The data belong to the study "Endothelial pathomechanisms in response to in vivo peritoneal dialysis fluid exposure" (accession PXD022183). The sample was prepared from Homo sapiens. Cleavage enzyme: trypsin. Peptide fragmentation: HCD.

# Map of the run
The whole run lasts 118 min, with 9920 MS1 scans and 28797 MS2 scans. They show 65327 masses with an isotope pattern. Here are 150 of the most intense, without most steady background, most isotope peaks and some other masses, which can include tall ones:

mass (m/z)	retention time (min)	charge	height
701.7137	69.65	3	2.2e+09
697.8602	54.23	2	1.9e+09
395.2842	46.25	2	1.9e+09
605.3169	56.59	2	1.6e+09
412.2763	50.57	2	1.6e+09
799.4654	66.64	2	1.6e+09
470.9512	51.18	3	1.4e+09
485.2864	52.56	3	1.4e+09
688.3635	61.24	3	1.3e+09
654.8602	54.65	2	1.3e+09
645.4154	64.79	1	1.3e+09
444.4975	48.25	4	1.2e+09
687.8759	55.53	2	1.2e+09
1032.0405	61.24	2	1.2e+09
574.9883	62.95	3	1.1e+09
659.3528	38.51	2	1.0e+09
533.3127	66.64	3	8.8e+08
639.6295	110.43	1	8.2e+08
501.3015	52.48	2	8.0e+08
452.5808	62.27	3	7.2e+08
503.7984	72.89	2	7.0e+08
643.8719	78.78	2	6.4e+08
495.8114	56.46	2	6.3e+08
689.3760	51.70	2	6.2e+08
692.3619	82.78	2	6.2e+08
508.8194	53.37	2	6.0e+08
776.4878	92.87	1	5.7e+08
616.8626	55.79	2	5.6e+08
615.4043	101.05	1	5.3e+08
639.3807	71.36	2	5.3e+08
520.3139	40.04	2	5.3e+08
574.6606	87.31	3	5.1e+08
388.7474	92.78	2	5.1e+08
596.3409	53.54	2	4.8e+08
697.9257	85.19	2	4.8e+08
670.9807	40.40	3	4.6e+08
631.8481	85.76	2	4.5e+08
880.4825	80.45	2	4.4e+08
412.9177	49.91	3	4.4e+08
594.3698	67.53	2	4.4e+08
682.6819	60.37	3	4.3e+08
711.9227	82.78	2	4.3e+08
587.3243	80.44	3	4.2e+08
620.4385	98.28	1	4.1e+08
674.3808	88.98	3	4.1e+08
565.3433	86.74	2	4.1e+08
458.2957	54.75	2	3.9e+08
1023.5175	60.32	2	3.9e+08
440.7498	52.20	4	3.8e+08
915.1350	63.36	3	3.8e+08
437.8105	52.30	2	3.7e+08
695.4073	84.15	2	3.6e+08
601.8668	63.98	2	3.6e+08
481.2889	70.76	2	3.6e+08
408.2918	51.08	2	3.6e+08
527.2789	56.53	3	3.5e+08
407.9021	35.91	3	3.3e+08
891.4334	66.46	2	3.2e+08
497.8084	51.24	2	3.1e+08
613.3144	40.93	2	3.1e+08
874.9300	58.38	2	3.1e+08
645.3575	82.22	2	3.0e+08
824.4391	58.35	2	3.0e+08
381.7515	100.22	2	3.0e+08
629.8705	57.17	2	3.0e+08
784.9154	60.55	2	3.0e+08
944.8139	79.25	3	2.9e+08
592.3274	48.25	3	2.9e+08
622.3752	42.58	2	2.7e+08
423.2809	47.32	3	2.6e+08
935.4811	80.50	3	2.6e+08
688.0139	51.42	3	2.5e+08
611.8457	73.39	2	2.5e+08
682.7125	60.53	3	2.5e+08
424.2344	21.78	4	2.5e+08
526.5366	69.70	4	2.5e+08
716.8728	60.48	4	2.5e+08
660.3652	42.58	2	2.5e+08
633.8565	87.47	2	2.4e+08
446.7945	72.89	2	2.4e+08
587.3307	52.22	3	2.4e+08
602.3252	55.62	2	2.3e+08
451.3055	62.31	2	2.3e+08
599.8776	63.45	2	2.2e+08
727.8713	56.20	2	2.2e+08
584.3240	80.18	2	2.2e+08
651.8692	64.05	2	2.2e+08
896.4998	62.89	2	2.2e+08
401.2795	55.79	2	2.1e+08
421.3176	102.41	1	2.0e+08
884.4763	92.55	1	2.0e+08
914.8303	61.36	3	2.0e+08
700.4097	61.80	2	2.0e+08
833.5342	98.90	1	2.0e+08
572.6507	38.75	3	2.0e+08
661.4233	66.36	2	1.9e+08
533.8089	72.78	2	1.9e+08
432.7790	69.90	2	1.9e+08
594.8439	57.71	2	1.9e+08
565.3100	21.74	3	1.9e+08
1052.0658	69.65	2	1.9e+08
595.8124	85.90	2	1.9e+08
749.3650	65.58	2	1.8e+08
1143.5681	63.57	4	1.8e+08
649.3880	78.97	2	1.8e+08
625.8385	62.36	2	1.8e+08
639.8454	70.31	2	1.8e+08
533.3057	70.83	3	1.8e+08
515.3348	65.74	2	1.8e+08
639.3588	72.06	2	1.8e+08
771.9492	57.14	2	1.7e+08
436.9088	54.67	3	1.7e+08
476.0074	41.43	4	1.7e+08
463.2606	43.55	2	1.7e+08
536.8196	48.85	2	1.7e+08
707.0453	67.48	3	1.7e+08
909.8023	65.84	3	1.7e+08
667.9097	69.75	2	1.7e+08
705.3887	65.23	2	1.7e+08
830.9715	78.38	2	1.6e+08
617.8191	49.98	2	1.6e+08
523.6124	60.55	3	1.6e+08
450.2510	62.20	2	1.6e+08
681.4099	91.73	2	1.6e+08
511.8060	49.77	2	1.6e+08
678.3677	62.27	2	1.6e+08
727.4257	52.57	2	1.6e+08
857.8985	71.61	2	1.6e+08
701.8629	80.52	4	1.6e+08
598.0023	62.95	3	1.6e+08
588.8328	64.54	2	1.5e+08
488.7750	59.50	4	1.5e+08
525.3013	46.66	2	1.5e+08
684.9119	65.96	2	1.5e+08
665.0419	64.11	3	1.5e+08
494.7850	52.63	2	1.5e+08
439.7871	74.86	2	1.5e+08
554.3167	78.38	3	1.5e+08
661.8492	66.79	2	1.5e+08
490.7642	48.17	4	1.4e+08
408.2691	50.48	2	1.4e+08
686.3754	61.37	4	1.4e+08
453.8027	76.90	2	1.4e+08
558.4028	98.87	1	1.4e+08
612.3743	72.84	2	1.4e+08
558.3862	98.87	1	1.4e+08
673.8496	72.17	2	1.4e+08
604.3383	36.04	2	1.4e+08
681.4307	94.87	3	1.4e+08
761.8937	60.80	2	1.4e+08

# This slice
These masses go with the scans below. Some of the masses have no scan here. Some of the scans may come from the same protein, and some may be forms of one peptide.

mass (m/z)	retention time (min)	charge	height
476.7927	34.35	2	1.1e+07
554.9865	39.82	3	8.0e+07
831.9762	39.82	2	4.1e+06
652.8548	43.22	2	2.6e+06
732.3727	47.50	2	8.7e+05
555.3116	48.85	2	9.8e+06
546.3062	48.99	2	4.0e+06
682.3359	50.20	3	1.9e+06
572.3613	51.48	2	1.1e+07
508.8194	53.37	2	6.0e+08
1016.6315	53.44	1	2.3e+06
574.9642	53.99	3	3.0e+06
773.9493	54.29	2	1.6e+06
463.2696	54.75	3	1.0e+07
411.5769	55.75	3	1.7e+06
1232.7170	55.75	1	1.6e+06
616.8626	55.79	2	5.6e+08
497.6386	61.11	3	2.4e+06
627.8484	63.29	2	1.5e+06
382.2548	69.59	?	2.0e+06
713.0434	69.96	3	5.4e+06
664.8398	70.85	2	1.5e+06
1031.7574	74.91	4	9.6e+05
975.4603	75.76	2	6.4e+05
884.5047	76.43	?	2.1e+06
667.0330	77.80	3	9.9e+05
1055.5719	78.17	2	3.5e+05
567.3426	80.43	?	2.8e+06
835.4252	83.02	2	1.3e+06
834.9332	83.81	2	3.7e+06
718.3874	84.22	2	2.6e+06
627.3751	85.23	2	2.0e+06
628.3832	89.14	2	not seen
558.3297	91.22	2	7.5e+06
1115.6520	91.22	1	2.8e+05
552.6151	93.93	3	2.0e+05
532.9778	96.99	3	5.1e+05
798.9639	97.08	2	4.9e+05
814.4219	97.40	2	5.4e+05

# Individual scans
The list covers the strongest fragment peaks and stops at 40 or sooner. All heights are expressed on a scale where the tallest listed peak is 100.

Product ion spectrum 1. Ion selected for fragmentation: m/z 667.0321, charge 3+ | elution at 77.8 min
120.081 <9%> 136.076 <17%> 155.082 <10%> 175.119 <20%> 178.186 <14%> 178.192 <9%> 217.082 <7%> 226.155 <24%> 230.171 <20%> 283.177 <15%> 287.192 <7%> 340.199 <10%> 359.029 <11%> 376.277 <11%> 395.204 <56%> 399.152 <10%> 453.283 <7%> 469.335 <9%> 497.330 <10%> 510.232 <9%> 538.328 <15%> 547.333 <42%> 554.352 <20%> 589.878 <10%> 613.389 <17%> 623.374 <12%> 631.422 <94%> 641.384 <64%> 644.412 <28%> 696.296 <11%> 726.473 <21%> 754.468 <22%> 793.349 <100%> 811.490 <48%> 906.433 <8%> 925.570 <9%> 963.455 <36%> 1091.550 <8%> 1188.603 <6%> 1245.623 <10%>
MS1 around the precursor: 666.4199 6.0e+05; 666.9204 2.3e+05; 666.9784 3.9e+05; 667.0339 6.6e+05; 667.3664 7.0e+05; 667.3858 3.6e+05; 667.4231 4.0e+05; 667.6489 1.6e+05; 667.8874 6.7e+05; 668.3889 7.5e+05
Ions assigned: 175.12 is y1 +R, 395.20 is y3 +GY, 510.23 is y4 +D, 696.30 is y6 +GE, 793.35 is y7 +P, 906.43 is y8 +I, 963.46 is y9 +G, 155.08 is b2 +GP, 547.33 is b10^2, 538.33 is b10-H2O^2, 399.15 is int PGED, 136.08 is imm Y, 230.17 is intact tag
Putative peptide: GPIGSIGPK[TMT6plex]GIPGEDGYR, probability 90%

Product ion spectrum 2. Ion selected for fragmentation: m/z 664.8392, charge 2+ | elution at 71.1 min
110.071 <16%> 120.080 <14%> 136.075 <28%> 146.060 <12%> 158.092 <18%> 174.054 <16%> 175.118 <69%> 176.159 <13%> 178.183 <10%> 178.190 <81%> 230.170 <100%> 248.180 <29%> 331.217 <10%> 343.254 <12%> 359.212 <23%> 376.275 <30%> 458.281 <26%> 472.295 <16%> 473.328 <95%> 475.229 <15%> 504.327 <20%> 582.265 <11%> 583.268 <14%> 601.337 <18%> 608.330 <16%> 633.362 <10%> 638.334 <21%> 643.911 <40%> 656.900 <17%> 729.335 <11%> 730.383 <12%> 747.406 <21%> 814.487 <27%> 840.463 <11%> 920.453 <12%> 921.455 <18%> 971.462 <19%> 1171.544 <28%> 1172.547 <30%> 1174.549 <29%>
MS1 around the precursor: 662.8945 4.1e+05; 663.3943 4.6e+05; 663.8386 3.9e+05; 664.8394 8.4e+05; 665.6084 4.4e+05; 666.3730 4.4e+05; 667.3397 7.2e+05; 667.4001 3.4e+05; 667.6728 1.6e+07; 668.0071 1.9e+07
Ions assigned: 175.12 is y1 +R, 359.21 is b1 +[TMT6plex]-E, 472.30 is b2 +L, 601.34 is b3 +E, 730.38 is b4 +E, 920.45 is b5 +W[Trp->Kynurenin], 158.09 is y1-NH3, 582.27 is y4-NH3, 331.22 is a1, 136.08 is imm Y, 230.17 is intact tag
Putative peptide: [TMT6plex]-ELEEW[Trp->Kynurenin]YAR, probability 90%

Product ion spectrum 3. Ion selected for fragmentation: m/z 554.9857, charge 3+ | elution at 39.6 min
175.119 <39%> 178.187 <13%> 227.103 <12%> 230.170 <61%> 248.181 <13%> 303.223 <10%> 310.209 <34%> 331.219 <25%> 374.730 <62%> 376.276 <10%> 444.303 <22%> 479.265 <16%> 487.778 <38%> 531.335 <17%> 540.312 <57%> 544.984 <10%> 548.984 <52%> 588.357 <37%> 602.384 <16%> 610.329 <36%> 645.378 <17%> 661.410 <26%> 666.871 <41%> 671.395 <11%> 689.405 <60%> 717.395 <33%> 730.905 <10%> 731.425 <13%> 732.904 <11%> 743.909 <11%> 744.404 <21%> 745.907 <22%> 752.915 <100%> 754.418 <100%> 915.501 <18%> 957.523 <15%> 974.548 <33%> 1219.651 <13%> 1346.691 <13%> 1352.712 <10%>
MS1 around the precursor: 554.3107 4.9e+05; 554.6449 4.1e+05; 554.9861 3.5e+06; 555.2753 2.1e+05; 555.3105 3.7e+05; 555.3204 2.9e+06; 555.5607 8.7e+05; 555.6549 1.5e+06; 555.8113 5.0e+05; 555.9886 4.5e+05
Ions assigned: 175.12 is y1 +R, 310.21 is y3^2 +SK[TMT6plex], 374.73 is y4^2 +E, 974.55 is y6 +PE, 487.78 is y6^2, 1219.65 is y9 +SGT, 610.33 is y9^2, 666.87 is y10^2 +L, 331.22 is b1 +[TMT6plex]-T, 444.30 is b2 +L, 531.34 is b3 +S, 588.36 is b4 +G, 689.41 is b5 +T, 915.50 is b7 +PE, 602.38 is y3-NH3, 731.43 is y4-NH3, 957.52 is y6-NH3, 479.27 is y6-NH3^2, 671.40 is b5-H2O, 303.22 is a1, 661.41 is a5, 548.98 is precursor-H2O^3, 227.10 is int PE, 230.17 is intact tag
Putative peptide: [TMT6plex]-TLSGTPEESK[TMT6plex]R, probability 99%

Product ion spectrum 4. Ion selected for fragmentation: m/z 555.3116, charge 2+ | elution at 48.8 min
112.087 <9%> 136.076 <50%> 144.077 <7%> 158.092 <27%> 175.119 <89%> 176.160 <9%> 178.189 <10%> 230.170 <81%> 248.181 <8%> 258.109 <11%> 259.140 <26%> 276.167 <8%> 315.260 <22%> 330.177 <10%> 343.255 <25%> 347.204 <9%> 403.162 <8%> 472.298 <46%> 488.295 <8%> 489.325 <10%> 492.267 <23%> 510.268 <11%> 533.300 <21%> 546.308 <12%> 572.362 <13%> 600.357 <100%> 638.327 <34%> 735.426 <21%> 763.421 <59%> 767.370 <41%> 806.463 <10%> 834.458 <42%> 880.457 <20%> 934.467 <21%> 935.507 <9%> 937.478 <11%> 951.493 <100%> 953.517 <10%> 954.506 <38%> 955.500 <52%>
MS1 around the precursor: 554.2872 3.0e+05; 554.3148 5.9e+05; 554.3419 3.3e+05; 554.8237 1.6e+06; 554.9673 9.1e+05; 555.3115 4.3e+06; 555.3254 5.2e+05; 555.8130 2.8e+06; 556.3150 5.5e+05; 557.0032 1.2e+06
Ions assigned: 175.12 is y1 +R, 276.17 is y2 +T, 347.20 is y3 +A, 510.27 is y4 +Y, 638.33 is y5 +Q, 767.37 is y6 +E, 343.26 is b1 +[TMT6plex]-I, 472.30 is b2 +E, 600.36 is b3 +Q, 763.42 is b4 +Y, 834.46 is b5 +A, 935.51 is b6 +T, 158.09 is y1-NH3, 259.14 is y2-NH3, 330.18 is y3-NH3, 315.26 is a1, 572.36 is a3, 735.43 is a4, 806.46 is a5, 546.31 is precursor-H2O^2, 258.11 is int EQ, 112.09 is imm R-NH3, 136.08 is imm Y, 230.17 is intact tag
Putative peptide: [TMT6plex]-IEQYATR, probability 99%

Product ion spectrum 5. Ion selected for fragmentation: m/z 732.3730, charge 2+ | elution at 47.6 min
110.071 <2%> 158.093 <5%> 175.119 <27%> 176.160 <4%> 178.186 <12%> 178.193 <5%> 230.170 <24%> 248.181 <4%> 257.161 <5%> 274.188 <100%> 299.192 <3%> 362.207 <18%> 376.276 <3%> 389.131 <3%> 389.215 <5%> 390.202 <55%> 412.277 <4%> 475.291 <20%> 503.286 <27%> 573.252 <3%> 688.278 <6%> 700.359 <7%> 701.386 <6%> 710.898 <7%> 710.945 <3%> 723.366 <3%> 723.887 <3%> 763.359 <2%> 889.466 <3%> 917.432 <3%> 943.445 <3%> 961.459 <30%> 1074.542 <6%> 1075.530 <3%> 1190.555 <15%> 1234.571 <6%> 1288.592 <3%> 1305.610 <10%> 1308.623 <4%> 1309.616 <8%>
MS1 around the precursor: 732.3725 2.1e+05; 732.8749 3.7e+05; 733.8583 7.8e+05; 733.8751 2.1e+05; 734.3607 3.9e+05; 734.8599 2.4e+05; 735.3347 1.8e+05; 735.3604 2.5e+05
Ions assigned: 175.12 is y1 +R, 274.19 is y2 +V, 389.22 is y3 +D, 763.36 is y7, 961.46 is y9 +PT, 1074.54 is y10 +I, 390.20 is b1 +[TMT6plex]-C[Carbamidomethyl], 503.29 is b2 +I, 701.39 is b4 +PT, 889.47 is b6 +TS, 1075.53 is b8 +GE, 1190.56 is b9 +D, 158.09 is y1-NH3, 257.16 is y2-NH3, 943.45 is y9-H2O, 362.21 is a1, 475.29 is a2, 723.37 is precursor-H2O^2, 389.13 is int SGED, 573.25 is int PTTSGE, 230.17 is intact tag
Putative peptide: [TMT6plex]-C[Carbamidomethyl]IPTTSGEDVR, probability 99%

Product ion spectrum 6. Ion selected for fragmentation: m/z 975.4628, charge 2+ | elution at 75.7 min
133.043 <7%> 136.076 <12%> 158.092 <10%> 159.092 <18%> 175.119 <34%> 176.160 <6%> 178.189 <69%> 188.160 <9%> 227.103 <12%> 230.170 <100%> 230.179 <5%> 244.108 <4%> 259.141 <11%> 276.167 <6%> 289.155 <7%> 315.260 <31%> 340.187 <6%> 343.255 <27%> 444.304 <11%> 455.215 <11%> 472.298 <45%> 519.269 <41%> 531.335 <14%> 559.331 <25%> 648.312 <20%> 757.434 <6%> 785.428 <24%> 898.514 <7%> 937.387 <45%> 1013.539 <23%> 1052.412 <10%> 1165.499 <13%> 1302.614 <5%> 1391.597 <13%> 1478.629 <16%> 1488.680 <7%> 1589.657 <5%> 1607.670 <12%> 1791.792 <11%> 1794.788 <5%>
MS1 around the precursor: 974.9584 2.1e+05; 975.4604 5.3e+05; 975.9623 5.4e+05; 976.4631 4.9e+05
Ions assigned: 175.12 is y1 +R, 276.17 is y2 +T, 519.27 is y4 +GW, 648.31 is y5 +E, 937.39 is y7 +C[Carbamidomethyl]E, 1052.41 is y8 +D, 1165.50 is y9 +L, 1391.60 is y11 +PE, 1478.63 is y12 +S, 1607.67 is y13 +E, 343.26 is b1 +[TMT6plex]-I, 472.30 is b2 +E, 559.33 is b3 +S, 785.43 is b5 +PE, 898.51 is b6 +L, 1013.54 is b7 +D, 1302.61 is b9 +C[Carbamidomethyl]E, 1488.68 is b11 +EG, 158.09 is y1-NH3, 259.14 is y2-NH3, 1589.66 is y13-H2O, 315.26 is a1, 444.30 is a2, 531.34 is a3, 757.43 is a5, 227.10 is int PE, 244.11 is int GW, 340.19 is int PEL, 455.22 is int PELD, 133.04 is imm C(cam), 159.09 is imm W, 230.17 is intact tag
Putative peptide: [TMT6plex]-IESPELDC[Carbamidomethyl]EEGWTR, probability 99%

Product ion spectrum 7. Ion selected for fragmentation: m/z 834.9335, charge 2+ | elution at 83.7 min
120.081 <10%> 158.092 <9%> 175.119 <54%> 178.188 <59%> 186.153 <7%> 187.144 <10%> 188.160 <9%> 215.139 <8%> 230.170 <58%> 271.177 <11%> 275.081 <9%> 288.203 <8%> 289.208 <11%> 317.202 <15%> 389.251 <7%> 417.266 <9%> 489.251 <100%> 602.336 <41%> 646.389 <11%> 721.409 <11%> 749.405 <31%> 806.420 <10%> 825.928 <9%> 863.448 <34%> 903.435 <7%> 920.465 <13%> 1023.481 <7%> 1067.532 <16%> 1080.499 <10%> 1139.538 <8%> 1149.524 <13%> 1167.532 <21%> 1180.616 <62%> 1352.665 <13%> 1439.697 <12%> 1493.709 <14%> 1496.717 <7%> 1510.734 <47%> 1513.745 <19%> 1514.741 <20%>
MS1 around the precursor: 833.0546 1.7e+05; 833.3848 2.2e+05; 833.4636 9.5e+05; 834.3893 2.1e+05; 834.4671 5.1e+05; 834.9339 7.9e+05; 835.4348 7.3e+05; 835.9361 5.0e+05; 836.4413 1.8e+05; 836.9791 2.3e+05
Ions assigned: 175.12 is y1 +R, 288.20 is y2 +I, 389.25 is y3 +T, 646.39 is y6 +GSL, 806.42 is y7 +C[Carbamidomethyl], 920.47 is y8 +N, 1067.53 is y9 +F, 1180.62 is y10 +L, 1352.67 is y12 +GD, 317.20 is b1 +[TMT6plex]-S, 489.25 is b3 +GD, 602.34 is b4 +L, 749.41 is b5 +F, 863.45 is b6 +N, 1023.48 is b7 +C[Carbamidomethyl], 1080.50 is b8 +G, 1167.53 is b9 +S, 158.09 is y1-NH3, 271.18 is y2-NH3, 903.44 is y8-NH3, 1149.52 is b9-H2O, 289.21 is a1, 721.41 is a5, 1139.54 is a9, 825.93 is precursor-H2O^2, 187.14 is int LT-CO, 215.14 is int LT, 275.08 is int NC[Carbamidomethyl], 120.08 is imm F, 230.17 is intact tag
Putative peptide: [TMT6plex]-SGDLFNC[Carbamidomethyl]GSLTIR, probability 99%

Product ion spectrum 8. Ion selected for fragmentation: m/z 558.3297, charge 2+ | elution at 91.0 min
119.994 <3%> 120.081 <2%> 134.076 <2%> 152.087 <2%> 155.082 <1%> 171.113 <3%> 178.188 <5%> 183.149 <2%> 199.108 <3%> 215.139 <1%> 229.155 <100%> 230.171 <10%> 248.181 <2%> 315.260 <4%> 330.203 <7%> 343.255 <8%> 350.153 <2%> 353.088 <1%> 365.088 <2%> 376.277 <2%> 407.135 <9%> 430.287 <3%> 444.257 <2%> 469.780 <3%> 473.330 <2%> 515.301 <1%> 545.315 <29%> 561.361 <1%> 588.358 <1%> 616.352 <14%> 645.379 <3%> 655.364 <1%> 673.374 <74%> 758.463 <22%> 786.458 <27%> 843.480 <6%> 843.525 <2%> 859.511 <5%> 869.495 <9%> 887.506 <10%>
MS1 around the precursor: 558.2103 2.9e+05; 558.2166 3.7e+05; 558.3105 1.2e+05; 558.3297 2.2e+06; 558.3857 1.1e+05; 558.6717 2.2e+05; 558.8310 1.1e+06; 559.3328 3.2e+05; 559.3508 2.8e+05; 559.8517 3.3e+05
Ions assigned: 229.16 is y2 +PL, 330.20 is y3 +T, 343.26 is b1 +[TMT6plex]-L, 430.29 is b2 +S, 545.32 is b3 +D, 616.35 is b4 +A, 673.37 is b5 +G, 786.46 is b6 +I, 887.51 is b7 +T, 655.36 is b5-H2O, 869.50 is b7-H2O, 315.26 is a1, 588.36 is a4, 645.38 is a5, 758.46 is a6, 859.51 is a7, 171.11 is int GI, 199.11 is int TP, 215.14 is int IT, 230.17 is intact tag
Putative peptide: [TMT6plex]-LSDAGITPL, probability 99%

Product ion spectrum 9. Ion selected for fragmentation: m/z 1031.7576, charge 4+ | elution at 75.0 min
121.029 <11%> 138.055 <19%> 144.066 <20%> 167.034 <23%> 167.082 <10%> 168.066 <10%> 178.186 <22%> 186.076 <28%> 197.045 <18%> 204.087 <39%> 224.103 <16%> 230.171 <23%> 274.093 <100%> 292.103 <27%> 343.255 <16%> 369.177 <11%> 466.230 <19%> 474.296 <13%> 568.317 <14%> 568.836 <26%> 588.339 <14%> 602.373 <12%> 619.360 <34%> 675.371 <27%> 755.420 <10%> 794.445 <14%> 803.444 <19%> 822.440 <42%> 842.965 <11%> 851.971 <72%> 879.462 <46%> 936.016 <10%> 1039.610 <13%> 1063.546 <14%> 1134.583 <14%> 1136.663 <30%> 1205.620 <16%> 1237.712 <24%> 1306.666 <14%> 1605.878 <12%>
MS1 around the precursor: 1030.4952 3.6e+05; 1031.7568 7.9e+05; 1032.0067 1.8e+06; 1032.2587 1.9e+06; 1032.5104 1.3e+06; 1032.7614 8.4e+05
Ions assigned: none
Putative peptide: no reliable match

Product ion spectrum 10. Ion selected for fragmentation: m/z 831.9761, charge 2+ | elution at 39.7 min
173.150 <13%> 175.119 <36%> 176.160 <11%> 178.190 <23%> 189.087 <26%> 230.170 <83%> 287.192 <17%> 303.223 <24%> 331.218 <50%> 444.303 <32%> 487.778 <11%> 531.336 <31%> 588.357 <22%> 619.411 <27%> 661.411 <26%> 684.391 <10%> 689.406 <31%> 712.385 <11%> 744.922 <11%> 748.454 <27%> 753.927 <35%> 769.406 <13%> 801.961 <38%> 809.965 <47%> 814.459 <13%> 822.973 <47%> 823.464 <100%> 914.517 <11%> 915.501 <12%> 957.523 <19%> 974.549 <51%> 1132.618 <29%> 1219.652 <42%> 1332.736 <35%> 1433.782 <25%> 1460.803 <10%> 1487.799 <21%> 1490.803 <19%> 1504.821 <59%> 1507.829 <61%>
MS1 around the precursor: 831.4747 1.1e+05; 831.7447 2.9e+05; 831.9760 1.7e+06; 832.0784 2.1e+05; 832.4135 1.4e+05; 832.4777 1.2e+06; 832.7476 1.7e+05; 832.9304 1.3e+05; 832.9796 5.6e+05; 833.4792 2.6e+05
The same neutral mass as scan 3, at another charge and at about the same time. Shared peaks include that scan's b3, b4, b5, b7, y1, y6, y6^2 and y9.
Ions assigned: 175.12 is y1 +R, 619.41 is y3 +SK[TMT6plex], 748.45 is y4 +E, 974.55 is y6 +PE, 487.78 is y6^2, 1132.62 is y8 +GT, 1219.65 is y9 +S, 1332.74 is y10 +L, 331.22 is b1 +[TMT6plex]-T, 444.30 is b2 +L, 531.34 is b3 +S, 588.36 is b4 +G, 689.41 is b5 +T, 915.50 is b7 +PE, 744.92 is b10^2 +ESK[TMT6plex], 957.52 is y6-NH3, 303.22 is a1, 661.41 is a5, 822.97 is precursor-H2O^2, 823.46 is precursor-NH3^2, 230.17 is intact tag
Putative peptide: [TMT6plex]-TLSGTPEESK[TMT6plex]R, probability 99%

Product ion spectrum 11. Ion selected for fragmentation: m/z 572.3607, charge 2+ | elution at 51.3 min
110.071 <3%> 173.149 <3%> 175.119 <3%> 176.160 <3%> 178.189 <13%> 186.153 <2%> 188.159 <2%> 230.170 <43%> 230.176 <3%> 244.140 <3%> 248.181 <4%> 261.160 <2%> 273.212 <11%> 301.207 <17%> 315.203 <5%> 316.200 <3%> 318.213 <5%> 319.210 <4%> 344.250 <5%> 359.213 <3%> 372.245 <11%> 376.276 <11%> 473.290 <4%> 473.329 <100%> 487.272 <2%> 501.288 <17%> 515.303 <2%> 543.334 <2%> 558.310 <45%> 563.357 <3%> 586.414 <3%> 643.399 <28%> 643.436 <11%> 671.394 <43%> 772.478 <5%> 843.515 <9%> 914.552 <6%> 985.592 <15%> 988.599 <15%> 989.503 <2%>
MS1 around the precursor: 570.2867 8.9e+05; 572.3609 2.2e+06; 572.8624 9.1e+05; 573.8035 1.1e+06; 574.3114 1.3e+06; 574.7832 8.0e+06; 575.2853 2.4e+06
Ions assigned: 376.28 is y1 +K[TMT6plex], 473.33 is y2 +P, 586.41 is y3 +I, 643.44 is y4 +G, 772.48 is y5 +E, 843.52 is y6 +A, 301.21 is b1 +[TMT6plex]-A, 372.25 is b2 +A, 501.29 is b3 +E, 558.31 is b4 +G, 671.39 is b5 +I, 273.21 is a1, 344.25 is a2, 473.29 is a3, 643.40 is a5, 563.36 is precursor-H2O^2, 230.17 is intact tag
Putative peptide: [TMT6plex]-AAEGIPK[TMT6plex], probability 99%

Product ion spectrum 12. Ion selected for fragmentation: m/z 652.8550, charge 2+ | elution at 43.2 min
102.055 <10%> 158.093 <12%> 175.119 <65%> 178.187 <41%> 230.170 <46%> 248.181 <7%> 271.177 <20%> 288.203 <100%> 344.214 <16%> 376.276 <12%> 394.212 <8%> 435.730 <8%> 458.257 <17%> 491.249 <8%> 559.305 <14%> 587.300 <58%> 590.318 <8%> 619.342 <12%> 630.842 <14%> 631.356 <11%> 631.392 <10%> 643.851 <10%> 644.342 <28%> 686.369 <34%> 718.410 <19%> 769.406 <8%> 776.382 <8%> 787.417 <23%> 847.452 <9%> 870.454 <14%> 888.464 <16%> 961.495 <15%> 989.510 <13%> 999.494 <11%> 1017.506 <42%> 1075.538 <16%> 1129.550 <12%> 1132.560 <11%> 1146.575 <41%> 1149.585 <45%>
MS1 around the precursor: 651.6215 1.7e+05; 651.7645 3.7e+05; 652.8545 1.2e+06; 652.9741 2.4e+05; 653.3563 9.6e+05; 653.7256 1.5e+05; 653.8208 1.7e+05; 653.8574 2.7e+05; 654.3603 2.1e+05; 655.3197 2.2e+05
Ions assigned: 175.12 is y1 +R, 288.20 is y2 +I, 619.34 is y5 +TTE, 718.41 is y6 +V, 847.45 is y7 +E, 961.50 is y8 +N, 344.21 is b1 +[TMT6plex]-N, 458.26 is b2 +N, 587.30 is b3 +E, 686.37 is b4 +V, 787.42 is b5 +T, 888.46 is b6 +T, 1017.51 is b7 +E, 158.09 is y1-NH3, 271.18 is y2-NH3, 769.41 is b5-H2O, 870.45 is b6-H2O, 999.49 is b7-H2O, 559.31 is a3, 989.51 is a7, 643.85 is precursor-H2O^2, 644.34 is precursor-NH3^2, 102.06 is imm E, 230.17 is intact tag
Putative peptide: [TMT6plex]-NNEVTTEIR, probability 99%

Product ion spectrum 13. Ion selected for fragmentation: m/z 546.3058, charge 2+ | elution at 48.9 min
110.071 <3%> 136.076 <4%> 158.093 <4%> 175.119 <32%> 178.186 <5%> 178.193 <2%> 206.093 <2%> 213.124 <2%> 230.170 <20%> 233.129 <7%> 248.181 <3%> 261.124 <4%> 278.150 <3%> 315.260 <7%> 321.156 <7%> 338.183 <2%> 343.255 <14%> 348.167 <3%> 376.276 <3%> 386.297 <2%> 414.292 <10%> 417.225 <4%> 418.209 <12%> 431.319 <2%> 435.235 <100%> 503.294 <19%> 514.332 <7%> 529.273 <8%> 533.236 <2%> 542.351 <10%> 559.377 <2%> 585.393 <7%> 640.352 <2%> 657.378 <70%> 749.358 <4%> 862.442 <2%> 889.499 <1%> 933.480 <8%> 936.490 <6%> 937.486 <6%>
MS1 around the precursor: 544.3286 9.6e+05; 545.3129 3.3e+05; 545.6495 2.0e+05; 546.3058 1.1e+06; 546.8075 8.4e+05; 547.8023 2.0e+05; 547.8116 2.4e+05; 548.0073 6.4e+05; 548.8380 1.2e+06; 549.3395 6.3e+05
Ions assigned: 175.12 is y1 +R, 338.18 is y2 +Y, 435.24 is y3 +P, 749.36 is y6 +AQD, 343.26 is b1 +[TMT6plex]-L, 414.29 is b2 +A, 542.35 is b3 +Q, 657.38 is b4 +D, 158.09 is y1-NH3, 321.16 is y2-NH3, 417.23 is y3-H2O, 418.21 is y3-NH3, 533.24 is y4-NH3, 640.35 is b4-NH3, 315.26 is a1, 386.30 is a2, 233.13 is int PY-CO, 261.12 is int PY, 136.08 is imm Y, 230.17 is intact tag
Putative peptide: [TMT6plex]-LAQDPYR, probability 99%

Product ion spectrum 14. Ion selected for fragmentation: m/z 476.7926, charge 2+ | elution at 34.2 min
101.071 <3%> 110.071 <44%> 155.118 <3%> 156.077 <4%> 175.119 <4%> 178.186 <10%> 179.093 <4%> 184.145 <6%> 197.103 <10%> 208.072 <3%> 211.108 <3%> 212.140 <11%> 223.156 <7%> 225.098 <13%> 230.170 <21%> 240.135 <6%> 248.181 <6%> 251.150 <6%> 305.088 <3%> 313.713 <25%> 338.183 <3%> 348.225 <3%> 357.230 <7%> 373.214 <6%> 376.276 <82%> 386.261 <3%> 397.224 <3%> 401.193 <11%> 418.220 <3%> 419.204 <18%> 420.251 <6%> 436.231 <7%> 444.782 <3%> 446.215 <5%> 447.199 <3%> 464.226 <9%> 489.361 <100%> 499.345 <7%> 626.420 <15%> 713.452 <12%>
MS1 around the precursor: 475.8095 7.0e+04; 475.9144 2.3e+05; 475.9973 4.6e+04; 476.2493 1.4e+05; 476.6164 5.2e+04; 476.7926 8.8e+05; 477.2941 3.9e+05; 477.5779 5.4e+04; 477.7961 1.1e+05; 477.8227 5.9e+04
Ions assigned: 376.28 is y1 +K[TMT6plex], 489.36 is y2 +I, 626.42 is y3 +H, 713.45 is y4 +S, 357.23 is y4^2, 240.14 is b3 +APA, 464.23 is b5 +SH, 348.23 is y4-H2O^2, 446.22 is b5-H2O, 212.14 is a3, 436.23 is a5, 197.10 is int SH-CO, 223.16 is int HI-CO, 225.10 is int SH, 251.15 is int HI, 338.18 is int SHI, 110.07 is imm H, 230.17 is intact tag
Putative peptide: APASHIK[TMT6plex], probability 95%

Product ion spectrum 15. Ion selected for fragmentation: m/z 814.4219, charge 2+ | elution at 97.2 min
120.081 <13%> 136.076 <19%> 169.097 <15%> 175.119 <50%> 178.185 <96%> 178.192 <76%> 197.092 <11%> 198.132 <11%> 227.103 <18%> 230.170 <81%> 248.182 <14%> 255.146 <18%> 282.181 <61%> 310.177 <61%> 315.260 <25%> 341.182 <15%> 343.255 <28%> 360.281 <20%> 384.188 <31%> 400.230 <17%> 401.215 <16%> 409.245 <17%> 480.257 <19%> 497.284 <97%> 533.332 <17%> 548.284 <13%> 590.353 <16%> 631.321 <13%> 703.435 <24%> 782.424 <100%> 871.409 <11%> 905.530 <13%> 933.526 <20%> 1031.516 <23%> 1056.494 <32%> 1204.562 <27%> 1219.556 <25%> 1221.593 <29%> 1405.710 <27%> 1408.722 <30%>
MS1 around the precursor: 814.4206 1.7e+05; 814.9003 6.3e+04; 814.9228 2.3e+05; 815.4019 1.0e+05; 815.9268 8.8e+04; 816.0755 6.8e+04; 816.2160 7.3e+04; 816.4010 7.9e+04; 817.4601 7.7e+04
Ions assigned: 175.12 is y1 +R, 401.22 is y3 +PE, 548.28 is y4 +F, 343.26 is b1 +[TMT6plex]-L, 533.33 is b2 +W[Trp->Kynurenin], 590.35 is b3 +G, 703.44 is b4 +L, 933.53 is b6 +TE, 384.19 is y3-NH3, 631.32 is y5-CH4SO, 1031.52 is y9-CH4SO, 1221.59 is y10-CH4SO, 315.26 is a1, 905.53 is a6, 782.42 is precursor-CH4SO^2, 120.08 is imm F, 230.17 is intact tag
Putative peptide: [TMT6plex]-LW[Trp->Kynurenin]GLTEM[Oxidation]FPER, probability 90%

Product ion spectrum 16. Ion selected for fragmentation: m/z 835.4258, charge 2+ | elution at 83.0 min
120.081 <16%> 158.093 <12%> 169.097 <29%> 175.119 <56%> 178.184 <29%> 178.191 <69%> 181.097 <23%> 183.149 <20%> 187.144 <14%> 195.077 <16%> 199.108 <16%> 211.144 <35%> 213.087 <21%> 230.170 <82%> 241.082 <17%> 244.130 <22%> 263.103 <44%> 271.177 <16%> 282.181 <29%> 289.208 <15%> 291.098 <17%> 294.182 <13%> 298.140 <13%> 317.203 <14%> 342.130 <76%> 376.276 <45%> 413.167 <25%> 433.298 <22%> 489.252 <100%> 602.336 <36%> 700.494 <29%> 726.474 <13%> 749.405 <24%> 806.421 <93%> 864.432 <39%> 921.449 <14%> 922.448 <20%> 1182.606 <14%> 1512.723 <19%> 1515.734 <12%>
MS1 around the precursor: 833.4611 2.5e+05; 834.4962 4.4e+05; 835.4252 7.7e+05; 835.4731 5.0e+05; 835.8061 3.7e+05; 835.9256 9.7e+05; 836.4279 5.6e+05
Compared with scan 7, this peptide measures about 0.98 Da heavier. Recurring here: that scan's b1, b3, b4, b5, y1 and y7. Moved by the same mass: that scan's b6 to 864.43, y8 to 921.45.
Ions assigned: 175.12 is y1 +R, 806.42 is y7, 921.45 is y8 +N[Deamidated], 317.20 is b1 +[TMT6plex]-S, 489.25 is b3 +GD, 602.34 is b4 +L, 749.41 is b5 +F, 864.43 is b6 +N[Deamidated], 158.09 is y1-NH3, 271.18 is y2-NH3, 289.21 is a1, 120.08 is imm F, 230.17 is intact tag
Putative peptide: [TMT6plex]-SGDLFN[Deamidated]C[Carbamidomethyl]GSLTIR, probability 99%

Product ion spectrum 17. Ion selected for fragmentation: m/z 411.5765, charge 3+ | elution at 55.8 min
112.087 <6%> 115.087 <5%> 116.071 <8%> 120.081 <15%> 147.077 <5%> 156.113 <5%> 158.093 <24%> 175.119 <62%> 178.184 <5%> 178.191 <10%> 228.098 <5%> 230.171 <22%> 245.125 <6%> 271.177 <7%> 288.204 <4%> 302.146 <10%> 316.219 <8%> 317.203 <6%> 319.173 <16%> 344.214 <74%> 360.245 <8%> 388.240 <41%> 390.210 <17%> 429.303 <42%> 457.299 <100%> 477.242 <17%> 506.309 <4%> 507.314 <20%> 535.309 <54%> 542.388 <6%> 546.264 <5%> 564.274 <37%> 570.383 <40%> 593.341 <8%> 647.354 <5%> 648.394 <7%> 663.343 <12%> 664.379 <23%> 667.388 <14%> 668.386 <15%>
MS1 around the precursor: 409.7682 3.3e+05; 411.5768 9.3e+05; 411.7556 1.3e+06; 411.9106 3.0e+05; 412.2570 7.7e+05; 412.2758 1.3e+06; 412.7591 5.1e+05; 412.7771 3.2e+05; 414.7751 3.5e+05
Ions assigned: 175.12 is y1 +R, 319.17 is y3 +GS, 390.21 is y4 +A, 477.24 is y5 +S, 564.27 is y6 +S, 663.34 is y7 +V, 344.21 is b1 +[TMT6plex]-N, 457.30 is b2 +I, 570.38 is b3 +L, 158.09 is y1-NH3, 245.13 is y2-NH3, 302.15 is y3-NH3, 546.26 is y6-H2O, 316.22 is a1, 429.30 is a2, 542.39 is a3, 112.09 is imm R-NH3, 230.17 is intact tag
Putative peptide: [TMT6plex]-NILVSSAGSR, probability 99%

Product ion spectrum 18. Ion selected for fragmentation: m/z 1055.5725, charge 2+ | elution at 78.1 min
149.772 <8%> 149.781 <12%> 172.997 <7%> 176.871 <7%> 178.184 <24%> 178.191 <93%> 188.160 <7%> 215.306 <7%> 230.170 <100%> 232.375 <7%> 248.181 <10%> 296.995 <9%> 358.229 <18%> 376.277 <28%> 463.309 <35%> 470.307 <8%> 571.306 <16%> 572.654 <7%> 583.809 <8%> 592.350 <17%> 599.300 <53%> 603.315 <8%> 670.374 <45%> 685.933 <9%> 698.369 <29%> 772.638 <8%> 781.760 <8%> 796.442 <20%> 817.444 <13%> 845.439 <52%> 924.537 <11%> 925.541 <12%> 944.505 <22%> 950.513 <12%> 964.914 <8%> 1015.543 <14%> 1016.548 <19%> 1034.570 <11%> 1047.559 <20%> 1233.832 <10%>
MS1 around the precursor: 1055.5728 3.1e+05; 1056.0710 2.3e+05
Ions assigned: none
Putative peptide: unknown

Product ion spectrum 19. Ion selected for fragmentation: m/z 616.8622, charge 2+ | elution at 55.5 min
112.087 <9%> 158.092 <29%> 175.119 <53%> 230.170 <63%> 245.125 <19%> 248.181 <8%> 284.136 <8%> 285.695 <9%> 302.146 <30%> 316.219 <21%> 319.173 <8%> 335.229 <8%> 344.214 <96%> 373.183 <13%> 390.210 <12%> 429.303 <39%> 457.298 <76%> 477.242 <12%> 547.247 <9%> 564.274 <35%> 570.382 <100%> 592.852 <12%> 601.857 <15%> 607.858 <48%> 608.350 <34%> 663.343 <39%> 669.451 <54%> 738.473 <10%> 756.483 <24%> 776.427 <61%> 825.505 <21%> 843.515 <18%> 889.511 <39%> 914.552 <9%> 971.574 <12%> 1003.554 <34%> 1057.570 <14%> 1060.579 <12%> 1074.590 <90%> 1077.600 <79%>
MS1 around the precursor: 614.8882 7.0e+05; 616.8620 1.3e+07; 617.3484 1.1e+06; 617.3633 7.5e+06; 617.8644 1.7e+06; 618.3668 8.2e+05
Same neutral mass as scan 17, at another charge and at about the same time. The peaks in common include scan 17's b2, b3, y1, y3, y4, y5, y6 and y7.
Ions assigned: 175.12 is y1 +R, 319.17 is y3 +GS, 390.21 is y4 +A, 477.24 is y5 +S, 564.27 is y6 +S, 663.34 is y7 +V, 776.43 is y8 +L, 889.51 is y9 +I, 344.21 is b1 +[TMT6plex]-N, 457.30 is b2 +I, 570.38 is b3 +L, 669.45 is b4 +V, 756.48 is b5 +S, 843.52 is b6 +S, 914.55 is b7 +A, 971.57 is b8 +G, 158.09 is y1-NH3, 245.13 is y2-NH3, 302.15 is y3-NH3, 373.18 is y4-NH3, 547.25 is y6-NH3, 738.47 is b5-H2O, 825.51 is b6-H2O, 316.22 is a1, 429.30 is a2, 607.86 is precursor-H2O^2, 608.35 is precursor-NH3^2, 112.09 is imm R-NH3, 230.17 is intact tag
Putative peptide: [TMT6plex]-NILVSSAGSR, probability 99%

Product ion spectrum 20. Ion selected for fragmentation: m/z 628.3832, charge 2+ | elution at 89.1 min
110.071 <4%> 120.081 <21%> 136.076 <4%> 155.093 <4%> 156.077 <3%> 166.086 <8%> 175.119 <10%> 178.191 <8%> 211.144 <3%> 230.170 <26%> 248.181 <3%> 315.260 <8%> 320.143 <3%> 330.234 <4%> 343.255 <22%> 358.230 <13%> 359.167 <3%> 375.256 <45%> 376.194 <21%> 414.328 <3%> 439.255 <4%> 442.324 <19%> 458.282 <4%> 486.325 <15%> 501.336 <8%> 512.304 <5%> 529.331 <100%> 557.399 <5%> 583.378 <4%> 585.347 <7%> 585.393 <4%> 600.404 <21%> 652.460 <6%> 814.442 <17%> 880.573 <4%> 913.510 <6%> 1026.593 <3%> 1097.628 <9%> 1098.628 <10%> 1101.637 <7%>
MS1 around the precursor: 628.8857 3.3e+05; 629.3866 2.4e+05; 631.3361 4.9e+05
Ions assigned: 175.12 is y1 +R, 376.19 is y3 +SN, 814.44 is y7, 913.51 is y8 +V, 343.26 is b1 +[TMT6plex]-L, 442.32 is b2 +V, 652.46 is b4 +PL, 880.57 is b6 +LD, 359.17 is y3-NH3, 315.26 is a1, 414.33 is a2, 439.26 is int PLLD, 230.17 is intact tag
Putative peptide: [TMT6plex]-LVPLLDSNR, probability 99%

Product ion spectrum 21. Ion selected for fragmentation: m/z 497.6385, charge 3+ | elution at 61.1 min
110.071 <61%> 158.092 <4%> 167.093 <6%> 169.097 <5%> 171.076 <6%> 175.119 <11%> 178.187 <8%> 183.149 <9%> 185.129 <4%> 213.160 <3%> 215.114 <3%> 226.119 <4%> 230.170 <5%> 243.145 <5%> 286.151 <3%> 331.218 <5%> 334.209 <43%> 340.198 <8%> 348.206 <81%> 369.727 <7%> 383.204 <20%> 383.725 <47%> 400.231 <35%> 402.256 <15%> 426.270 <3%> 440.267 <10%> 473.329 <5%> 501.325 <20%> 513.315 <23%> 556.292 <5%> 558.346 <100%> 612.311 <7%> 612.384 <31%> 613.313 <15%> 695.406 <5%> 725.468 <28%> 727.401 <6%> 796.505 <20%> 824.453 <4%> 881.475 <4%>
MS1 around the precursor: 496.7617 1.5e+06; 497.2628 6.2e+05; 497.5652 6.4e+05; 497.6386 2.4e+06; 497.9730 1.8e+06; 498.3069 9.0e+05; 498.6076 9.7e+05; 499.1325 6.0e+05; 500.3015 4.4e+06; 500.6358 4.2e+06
Ions assigned: 175.12 is y1 +R, 400.23 is y4 +PAG, 513.32 is y5 +L, 612.38 is y6 +V, 725.47 is y7 +L, 796.51 is y8 +A, 331.22 is b1 +[TMT6plex]-T, 402.26 is b2 +A, 501.33 is b3 +V, 558.35 is b4 +G, 695.41 is b5 +H, 348.21 is b5^2, 383.73 is b6^2 +A, 440.27 is b7^2 +L, 158.09 is y1-NH3, 215.11 is y2-NH3, 286.15 is y3-NH3, 383.20 is y4-NH3, 473.33 is a3, 169.10 is int PA, 185.13 is int AL, 213.16 is int LV, 226.12 is int PAG, 110.07 is imm H, 230.17 is intact tag
Putative peptide: [TMT6plex]-TAVGHALVLPAGR, probability 99%

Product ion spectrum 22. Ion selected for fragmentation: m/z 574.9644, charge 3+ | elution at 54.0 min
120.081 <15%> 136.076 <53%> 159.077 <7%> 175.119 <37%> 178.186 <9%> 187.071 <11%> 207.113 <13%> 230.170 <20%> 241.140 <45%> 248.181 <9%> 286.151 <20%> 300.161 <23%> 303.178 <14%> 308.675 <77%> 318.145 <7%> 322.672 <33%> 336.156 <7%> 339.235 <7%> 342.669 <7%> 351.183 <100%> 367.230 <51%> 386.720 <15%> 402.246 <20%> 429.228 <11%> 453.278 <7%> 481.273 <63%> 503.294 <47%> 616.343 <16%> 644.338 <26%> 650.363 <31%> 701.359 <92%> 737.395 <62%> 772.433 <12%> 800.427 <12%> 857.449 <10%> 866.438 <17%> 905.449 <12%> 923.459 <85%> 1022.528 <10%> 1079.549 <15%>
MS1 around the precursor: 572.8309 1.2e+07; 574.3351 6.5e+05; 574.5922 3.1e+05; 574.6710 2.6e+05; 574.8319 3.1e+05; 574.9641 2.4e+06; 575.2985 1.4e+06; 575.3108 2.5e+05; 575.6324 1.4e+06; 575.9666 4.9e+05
Ions assigned: 175.12 is y1 +R, 303.18 is y2 +Q, 402.25 is y3 +V, 503.29 is y4 +T, 650.36 is y5 +F, 737.40 is y6 +S, 866.44 is y7 +E, 923.46 is y8 +G, 1022.53 is y9 +V, 1079.55 is y10 +G, 367.23 is b1 +[TMT6plex]-H, 481.27 is b2 +N, 241.14 is b2^2, 644.34 is b3 +Y, 322.67 is b3^2, 701.36 is b4 +G, 351.18 is b4^2, 800.43 is b5 +V, 857.45 is b6 +G, 429.23 is b6^2, 286.15 is y2-NH3, 905.45 is y8-H2O, 342.67 is b4-NH3^2, 339.24 is a1, 453.28 is a2, 616.34 is a3, 772.43 is a5, 159.08 is int GE-CO, 187.07 is int GE, 318.15 is int SFT-H2O, 336.16 is int SFT, 120.08 is imm F, 136.08 is imm Y, 230.17 is intact tag
Putative peptide: [TMT6plex]-HNYGVGESFTVQR, probability 99%

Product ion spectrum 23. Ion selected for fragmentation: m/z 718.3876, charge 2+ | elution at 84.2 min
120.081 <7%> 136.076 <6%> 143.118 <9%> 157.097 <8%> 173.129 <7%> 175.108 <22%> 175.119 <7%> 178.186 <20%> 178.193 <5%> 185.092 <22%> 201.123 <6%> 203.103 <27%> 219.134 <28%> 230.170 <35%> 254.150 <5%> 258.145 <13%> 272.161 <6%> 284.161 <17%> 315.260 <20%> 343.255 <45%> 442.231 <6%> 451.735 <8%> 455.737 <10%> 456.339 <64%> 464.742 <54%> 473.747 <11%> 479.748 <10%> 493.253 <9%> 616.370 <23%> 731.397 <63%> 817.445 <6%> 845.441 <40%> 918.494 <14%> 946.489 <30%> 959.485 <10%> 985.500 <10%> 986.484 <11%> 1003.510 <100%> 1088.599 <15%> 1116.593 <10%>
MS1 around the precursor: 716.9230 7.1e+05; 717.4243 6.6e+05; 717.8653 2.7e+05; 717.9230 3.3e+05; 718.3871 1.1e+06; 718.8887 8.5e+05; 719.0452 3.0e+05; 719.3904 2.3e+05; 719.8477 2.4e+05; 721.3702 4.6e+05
Ions assigned: none
Putative peptide: no peptide assigned

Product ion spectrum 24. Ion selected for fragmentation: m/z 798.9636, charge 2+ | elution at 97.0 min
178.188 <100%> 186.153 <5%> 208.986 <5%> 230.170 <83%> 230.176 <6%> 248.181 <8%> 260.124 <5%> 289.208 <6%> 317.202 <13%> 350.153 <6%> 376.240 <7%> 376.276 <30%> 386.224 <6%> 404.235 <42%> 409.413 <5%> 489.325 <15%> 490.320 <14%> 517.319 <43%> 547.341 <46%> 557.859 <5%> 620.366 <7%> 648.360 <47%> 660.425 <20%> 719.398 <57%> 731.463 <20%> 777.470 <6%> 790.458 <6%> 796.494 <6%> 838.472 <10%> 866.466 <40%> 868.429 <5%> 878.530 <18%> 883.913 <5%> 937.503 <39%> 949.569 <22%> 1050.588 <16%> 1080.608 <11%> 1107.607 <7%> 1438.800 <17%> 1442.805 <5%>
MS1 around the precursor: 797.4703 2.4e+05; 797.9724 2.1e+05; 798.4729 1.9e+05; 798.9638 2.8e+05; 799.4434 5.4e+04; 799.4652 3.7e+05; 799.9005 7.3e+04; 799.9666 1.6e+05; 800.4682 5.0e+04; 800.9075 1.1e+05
Ions assigned: 376.28 is y1 +K[TMT6plex], 490.32 is y2 +N, 547.34 is y3 +G, 660.43 is y4 +I, 731.46 is y5 +A, 878.53 is y6 +F, 949.57 is y7 +A, 1080.61 is y8 +M, 317.20 is b1 +[TMT6plex]-S, 404.24 is b2 +S, 517.32 is b3 +I, 648.36 is b4 +M, 719.40 is b5 +A, 866.47 is b6 +F, 937.50 is b7 +A, 1050.59 is b8 +I, 1107.61 is b9 +G, 386.22 is b2-H2O, 289.21 is a1, 376.24 is a2, 489.33 is a3, 620.37 is a4, 838.47 is a6, 790.46 is precursor-NH3^2, 350.15 is int MAF, 230.17 is intact tag
Putative peptide: [TMT6plex]-SSIMAFAIGNK[TMT6plex], probability 99%

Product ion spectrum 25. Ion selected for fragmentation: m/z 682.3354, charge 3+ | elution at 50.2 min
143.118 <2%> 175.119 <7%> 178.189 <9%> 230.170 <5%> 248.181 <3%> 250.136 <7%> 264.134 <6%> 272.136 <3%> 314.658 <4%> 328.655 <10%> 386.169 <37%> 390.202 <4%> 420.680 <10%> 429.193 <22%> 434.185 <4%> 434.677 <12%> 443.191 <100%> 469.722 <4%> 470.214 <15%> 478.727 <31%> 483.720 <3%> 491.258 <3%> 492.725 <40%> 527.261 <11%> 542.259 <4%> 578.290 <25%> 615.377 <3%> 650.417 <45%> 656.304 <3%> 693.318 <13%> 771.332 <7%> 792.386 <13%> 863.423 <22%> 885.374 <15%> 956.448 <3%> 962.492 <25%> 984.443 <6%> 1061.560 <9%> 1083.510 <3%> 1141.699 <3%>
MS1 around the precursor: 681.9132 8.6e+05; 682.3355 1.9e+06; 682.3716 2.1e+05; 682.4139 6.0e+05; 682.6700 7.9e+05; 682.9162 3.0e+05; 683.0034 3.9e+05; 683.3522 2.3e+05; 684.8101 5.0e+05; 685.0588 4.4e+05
Ions assigned: 175.12 is y1 +R, 491.26 is y4 +TTN, 578.29 is y5 +S, 693.32 is y6 +D, 792.39 is y7 +V, 863.42 is y8 +A, 962.49 is y9 +V, 1061.56 is y10 +V, 390.20 is b1 +[TMT6plex]-C[Carbamidomethyl], 527.26 is b2 +H, 264.13 is b2^2, 656.30 is b3 +E, 328.66 is b3^2, 771.33 is b4 +D, 386.17 is b4^2, 885.37 is b5 +N, 443.19 is b5^2, 984.44 is b6 +V, 492.73 is b6^2, 1083.51 is b7 +V, 542.26 is b7^2, 272.14 is y2-NH3, 434.19 is b5-H2O^2, 434.68 is b5-NH3^2, 483.72 is b6-H2O^2, 956.45 is a6, 230.17 is intact tag
Putative peptide: [TMT6plex]-C[Carbamidomethyl]HEDNVVVAVDSTTNR, probability 99%

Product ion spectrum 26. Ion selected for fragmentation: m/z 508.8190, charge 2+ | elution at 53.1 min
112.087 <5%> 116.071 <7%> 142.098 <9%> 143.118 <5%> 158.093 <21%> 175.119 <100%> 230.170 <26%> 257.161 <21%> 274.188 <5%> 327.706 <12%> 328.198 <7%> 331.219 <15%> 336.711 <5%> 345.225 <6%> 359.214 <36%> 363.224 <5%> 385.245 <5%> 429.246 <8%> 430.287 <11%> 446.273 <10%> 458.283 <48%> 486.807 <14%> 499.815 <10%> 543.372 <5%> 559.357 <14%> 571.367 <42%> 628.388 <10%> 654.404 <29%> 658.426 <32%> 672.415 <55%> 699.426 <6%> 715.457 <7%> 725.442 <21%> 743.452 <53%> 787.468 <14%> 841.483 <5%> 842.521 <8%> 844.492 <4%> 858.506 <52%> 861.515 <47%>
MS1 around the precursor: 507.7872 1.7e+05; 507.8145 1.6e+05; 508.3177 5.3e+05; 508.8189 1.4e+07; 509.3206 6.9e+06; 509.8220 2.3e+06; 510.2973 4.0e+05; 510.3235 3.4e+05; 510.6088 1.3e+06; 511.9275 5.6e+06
Ions assigned: 175.12 is y1 +R, 274.19 is y2 +V, 345.23 is y3 +A, 446.27 is y4 +T, 559.36 is y5 +I, 658.43 is y6 +V, 359.21 is b1 +[TMT6plex]-E, 458.28 is b2 +V, 571.37 is b3 +I, 672.42 is b4 +T, 743.45 is b5 +A, 842.52 is b6 +V, 158.09 is y1-NH3, 257.16 is y2-NH3, 328.20 is y3-NH3, 429.25 is y4-NH3, 654.40 is b4-H2O, 725.44 is b5-H2O, 331.22 is a1, 430.29 is a2, 543.37 is a3, 715.46 is a5, 499.82 is precursor-H2O^2, 385.25 is int VITA, 112.09 is imm R-NH3, 230.17 is intact tag
Putative peptide: [TMT6plex]-EVITAVR, probability 99%

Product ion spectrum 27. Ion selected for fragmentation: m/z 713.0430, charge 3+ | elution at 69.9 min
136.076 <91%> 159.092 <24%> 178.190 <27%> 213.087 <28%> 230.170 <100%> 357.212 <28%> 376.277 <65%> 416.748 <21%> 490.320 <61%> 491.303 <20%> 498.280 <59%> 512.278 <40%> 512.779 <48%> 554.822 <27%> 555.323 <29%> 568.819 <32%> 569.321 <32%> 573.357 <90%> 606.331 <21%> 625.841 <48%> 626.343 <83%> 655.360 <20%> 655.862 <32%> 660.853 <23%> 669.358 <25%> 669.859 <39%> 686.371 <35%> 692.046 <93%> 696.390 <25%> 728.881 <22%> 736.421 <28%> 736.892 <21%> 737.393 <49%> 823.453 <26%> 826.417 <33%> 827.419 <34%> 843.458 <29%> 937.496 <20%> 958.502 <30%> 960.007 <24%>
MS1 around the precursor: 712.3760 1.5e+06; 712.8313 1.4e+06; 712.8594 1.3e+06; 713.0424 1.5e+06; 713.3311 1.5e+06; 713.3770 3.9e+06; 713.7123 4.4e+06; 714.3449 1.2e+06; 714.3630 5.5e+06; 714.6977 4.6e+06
Ions assigned: 376.28 is y1 +K[TMT6plex], 490.32 is y2 +N, 357.21 is b4^2, 512.28 is b6^2 +FY, 568.82 is b7^2 +L, 625.84 is b8^2 +N, 669.36 is b9^2 +S, 573.36 is y3-CH4SO, 736.42 is y4-CH4SO, 823.45 is y5-CH4SO, 937.50 is y6-CH4SO, 696.39 is b4-NH3, 843.46 is b5-NH3, 136.08 is imm Y, 230.17 is intact tag, 512.78 is b6^2 M+1, 569.32 is b7^2 M+1, 669.86 is b9^2 M+1
Putative peptide: [TMT6plex]-TRPEFYLNSYM[Oxidation]NK[TMT6plex], probability 99%

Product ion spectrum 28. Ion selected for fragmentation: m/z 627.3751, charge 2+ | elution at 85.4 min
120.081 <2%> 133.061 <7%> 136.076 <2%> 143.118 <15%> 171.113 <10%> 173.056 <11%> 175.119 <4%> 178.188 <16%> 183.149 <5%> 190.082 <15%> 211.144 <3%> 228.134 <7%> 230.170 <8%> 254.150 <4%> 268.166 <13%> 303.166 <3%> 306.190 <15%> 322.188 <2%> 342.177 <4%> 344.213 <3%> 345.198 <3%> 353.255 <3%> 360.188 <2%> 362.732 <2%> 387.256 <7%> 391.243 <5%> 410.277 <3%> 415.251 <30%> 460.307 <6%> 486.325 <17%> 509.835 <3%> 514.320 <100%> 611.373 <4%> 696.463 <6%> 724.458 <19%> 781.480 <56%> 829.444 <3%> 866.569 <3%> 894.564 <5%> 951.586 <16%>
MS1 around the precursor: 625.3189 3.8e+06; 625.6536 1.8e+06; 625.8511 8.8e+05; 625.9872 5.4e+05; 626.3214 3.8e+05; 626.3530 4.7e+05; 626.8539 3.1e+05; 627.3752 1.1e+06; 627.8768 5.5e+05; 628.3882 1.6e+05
Ions assigned: 133.06 is y1 +N, 190.08 is y2 +G, 303.17 is y3 +I, 360.19 is y4 +G, 344.21 is b2 +[TMT6plex]-GG, 415.25 is b3 +A, 514.32 is b4 +V, 611.37 is b5 +P, 724.46 is b6 +I, 781.48 is b7 +G, 894.56 is b8 +I, 951.59 is b9 +G, 173.06 is y2-NH3, 342.18 is y4-H2O, 387.26 is a3, 486.33 is a4, 696.46 is a6, 866.57 is a8, 143.12 is int AV-CO, 171.11 is int AV, 183.15 is int PI-CO, 211.14 is int PI, 228.13 is int GAV, 268.17 is int AVP, 230.17 is intact tag
Putative peptide: [TMT6plex]-GGAVPIGIGIGN, probability 99%

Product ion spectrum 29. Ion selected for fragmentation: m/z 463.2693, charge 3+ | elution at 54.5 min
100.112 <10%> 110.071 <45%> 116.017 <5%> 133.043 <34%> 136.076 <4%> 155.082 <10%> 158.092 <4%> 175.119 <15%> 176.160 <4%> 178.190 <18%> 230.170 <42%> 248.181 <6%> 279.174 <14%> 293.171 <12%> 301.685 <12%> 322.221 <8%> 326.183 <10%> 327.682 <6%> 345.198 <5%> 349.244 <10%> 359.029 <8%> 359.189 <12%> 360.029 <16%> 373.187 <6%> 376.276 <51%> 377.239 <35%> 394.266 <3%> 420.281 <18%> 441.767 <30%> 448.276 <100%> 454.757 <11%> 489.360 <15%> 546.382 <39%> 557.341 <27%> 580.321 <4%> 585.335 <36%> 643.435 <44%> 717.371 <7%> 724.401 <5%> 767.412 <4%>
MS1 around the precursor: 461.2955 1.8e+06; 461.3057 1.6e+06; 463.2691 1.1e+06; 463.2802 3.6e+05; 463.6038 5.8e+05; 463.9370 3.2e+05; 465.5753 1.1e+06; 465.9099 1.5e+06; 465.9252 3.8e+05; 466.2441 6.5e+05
Ions assigned: 376.28 is y1 +K[TMT6plex], 489.36 is y2 +I, 546.38 is y3 +G, 643.44 is y4 +P, 322.22 is y4^2, 377.24 is b1 +[TMT6plex]-F, 448.28 is b2 +A, 585.34 is b3 +H, 293.17 is b3^2, 373.19 is b4^2 +C[Carbamidomethyl], 349.24 is a1, 420.28 is a2, 557.34 is a3, 155.08 is int PG, 110.07 is imm H, 133.04 is imm C(cam), 230.17 is intact tag
Putative peptide: [TMT6plex]-FAHC[Carbamidomethyl]PGIK[TMT6plex], probability 99%

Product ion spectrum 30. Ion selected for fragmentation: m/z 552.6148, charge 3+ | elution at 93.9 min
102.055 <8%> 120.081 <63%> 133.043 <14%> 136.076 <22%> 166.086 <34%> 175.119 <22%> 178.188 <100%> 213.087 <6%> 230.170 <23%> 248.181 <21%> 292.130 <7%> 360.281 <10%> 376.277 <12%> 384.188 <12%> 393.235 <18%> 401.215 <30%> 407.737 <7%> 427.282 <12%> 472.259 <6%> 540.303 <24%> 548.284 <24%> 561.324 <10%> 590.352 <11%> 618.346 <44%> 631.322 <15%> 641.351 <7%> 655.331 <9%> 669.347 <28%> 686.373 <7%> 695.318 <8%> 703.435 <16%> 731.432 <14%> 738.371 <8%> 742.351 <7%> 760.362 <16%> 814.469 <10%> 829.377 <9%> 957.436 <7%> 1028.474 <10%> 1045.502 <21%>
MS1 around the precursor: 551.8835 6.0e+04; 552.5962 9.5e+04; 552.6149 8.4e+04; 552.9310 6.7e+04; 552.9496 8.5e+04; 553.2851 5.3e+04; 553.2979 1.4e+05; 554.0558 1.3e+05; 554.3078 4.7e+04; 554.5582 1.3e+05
Relative to scan 15, the neutral mass is about 27.99 Da heavier. The peaks in common include scan 15's y1, y3 and y4. Shifted by that mass: scan 15's b2 to 561.32, b3 to 618.35, b4 to 731.43.
Ions assigned: 175.12 is y1 +R, 401.22 is y3 +PE, 548.28 is y4 +F, 695.32 is y5 +M[Oxidation], 561.32 is b2 +[TMT6plex]-LW[Dioxidation], 618.35 is b3 +G, 731.43 is b4 +L, 384.19 is y3-NH3, 631.32 is y5-CH4SO, 760.36 is y6-CH4SO, 814.47 is b5-H2O, 590.35 is a3, 703.44 is a4, 102.06 is imm E, 120.08 is imm F, 230.17 is intact tag
Putative peptide: [TMT6plex]-LW[Dioxidation]GLTEM[Oxidation]FPER, probability 90%

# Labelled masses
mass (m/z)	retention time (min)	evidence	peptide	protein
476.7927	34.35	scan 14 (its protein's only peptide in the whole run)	APASHIK[TMT6plex]	LKAAEAR1 (rests on one peptide)
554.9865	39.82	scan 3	[TMT6plex]-TLSGTPEESK[TMT6plex]R	a variant or close relative of COL6A3
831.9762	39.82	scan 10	[TMT6plex]-TLSGTPEESK[TMT6plex]R	a variant or close relative of COL6A3
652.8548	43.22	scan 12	[TMT6plex]-NNEVTTEIR	COL6A3
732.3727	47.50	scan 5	[TMT6plex]-C[Carbamidomethyl]IPTTSGEDVR	UTRN
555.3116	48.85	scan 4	[TMT6plex]-IEQYATR	UTRN
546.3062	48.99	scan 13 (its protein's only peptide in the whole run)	[TMT6plex]-LAQDPYR	SON (rests on one peptide)
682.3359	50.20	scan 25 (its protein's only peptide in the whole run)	[TMT6plex]-C[Carbamidomethyl]HEDNVVVAVDSTTNR	EIF2B5 (rests on one peptide)
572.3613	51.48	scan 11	[TMT6plex]-AAEGIPK[TMT6plex]	COL6A3
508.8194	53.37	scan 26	[TMT6plex]-EVITAVR	COL6A3
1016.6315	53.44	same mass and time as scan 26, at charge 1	[TMT6plex]-EVITAVR	COL6A3
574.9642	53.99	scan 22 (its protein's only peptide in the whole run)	[TMT6plex]-HNYGVGESFTVQR	HLA-DRB3 (or a close relative) (rests on one peptide)
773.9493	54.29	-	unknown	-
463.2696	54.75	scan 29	[TMT6plex]-FAHC[Carbamidomethyl]PGIK[TMT6plex]	BCKDHB
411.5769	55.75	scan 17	[TMT6plex]-NILVSSAGSR	COL6A3
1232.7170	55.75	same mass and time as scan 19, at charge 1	[TMT6plex]-NILVSSAGSR	COL6A3
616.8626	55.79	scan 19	[TMT6plex]-NILVSSAGSR	COL6A3
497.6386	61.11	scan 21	[TMT6plex]-TAVGHALVLPAGR	COL6A3
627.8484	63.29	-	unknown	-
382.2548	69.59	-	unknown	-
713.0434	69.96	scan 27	[TMT6plex]-TRPEFYLNSYM[Oxidation]NK[TMT6plex]	COL6A3
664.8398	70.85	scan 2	[TMT6plex]-ELEEW[Trp->Kynurenin]YAR	CLTA
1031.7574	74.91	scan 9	unknown	-
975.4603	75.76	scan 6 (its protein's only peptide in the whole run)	[TMT6plex]-IESPELDC[Carbamidomethyl]EEGWTR	IFIT2 (rests on one peptide)
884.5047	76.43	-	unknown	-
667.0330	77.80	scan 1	GPIGSIGPK[TMT6plex]GIPGEDGYR	COL6A3
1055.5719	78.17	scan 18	unknown	-
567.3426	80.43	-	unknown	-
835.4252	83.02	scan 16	[TMT6plex]-SGDLFN[Deamidated]C[Carbamidomethyl]GSLTIR	BCKDHB
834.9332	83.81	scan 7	[TMT6plex]-SGDLFNC[Carbamidomethyl]GSLTIR	BCKDHB
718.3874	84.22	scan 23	unknown	-
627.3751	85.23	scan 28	[TMT6plex]-GGAVPIGIGIGN	COL6A3
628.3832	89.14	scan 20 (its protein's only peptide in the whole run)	[TMT6plex]-LVPLLDSNR	SARM1 (rests on one peptide)
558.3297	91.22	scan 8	[TMT6plex]-LSDAGITPL	COL6A3
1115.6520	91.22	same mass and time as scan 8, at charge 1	[TMT6plex]-LSDAGITPL	COL6A3
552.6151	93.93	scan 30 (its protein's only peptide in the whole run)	[TMT6plex]-LW[Dioxidation]GLTEM[Oxidation]FPER	TOMM22 (rests on one peptide)
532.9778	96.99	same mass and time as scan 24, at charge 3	[TMT6plex]-SSIMAFAIGNK[TMT6plex]	COL6A3
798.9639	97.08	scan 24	[TMT6plex]-SSIMAFAIGNK[TMT6plex]	COL6A3
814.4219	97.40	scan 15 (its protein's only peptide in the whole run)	[TMT6plex]-LW[Trp->Kynurenin]GLTEM[Oxidation]FPER	TOMM22 (rests on one peptide)

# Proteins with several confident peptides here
- Scans 1, 3, 8, 10, 11, 12, 17, 19, 21, 24, 26, 27 and 28: 11 peptides of Collagen alpha-3(VI) chain (COL6A3, P12111) or of its close relatives.
- Scans 4 and 5: 2 peptides of Utrophin (UTRN, P46939). These scans cover residues 3117-3127 and 3194-3200 of its 3433 residues.
- Scans 7, 16 and 29: 2 peptides of 2-oxoisovalerate dehydrogenase subunit beta, mitochondrial (BCKDHB, P21953). These scans cover residues 171-183 and 204-211 of its 392 residues.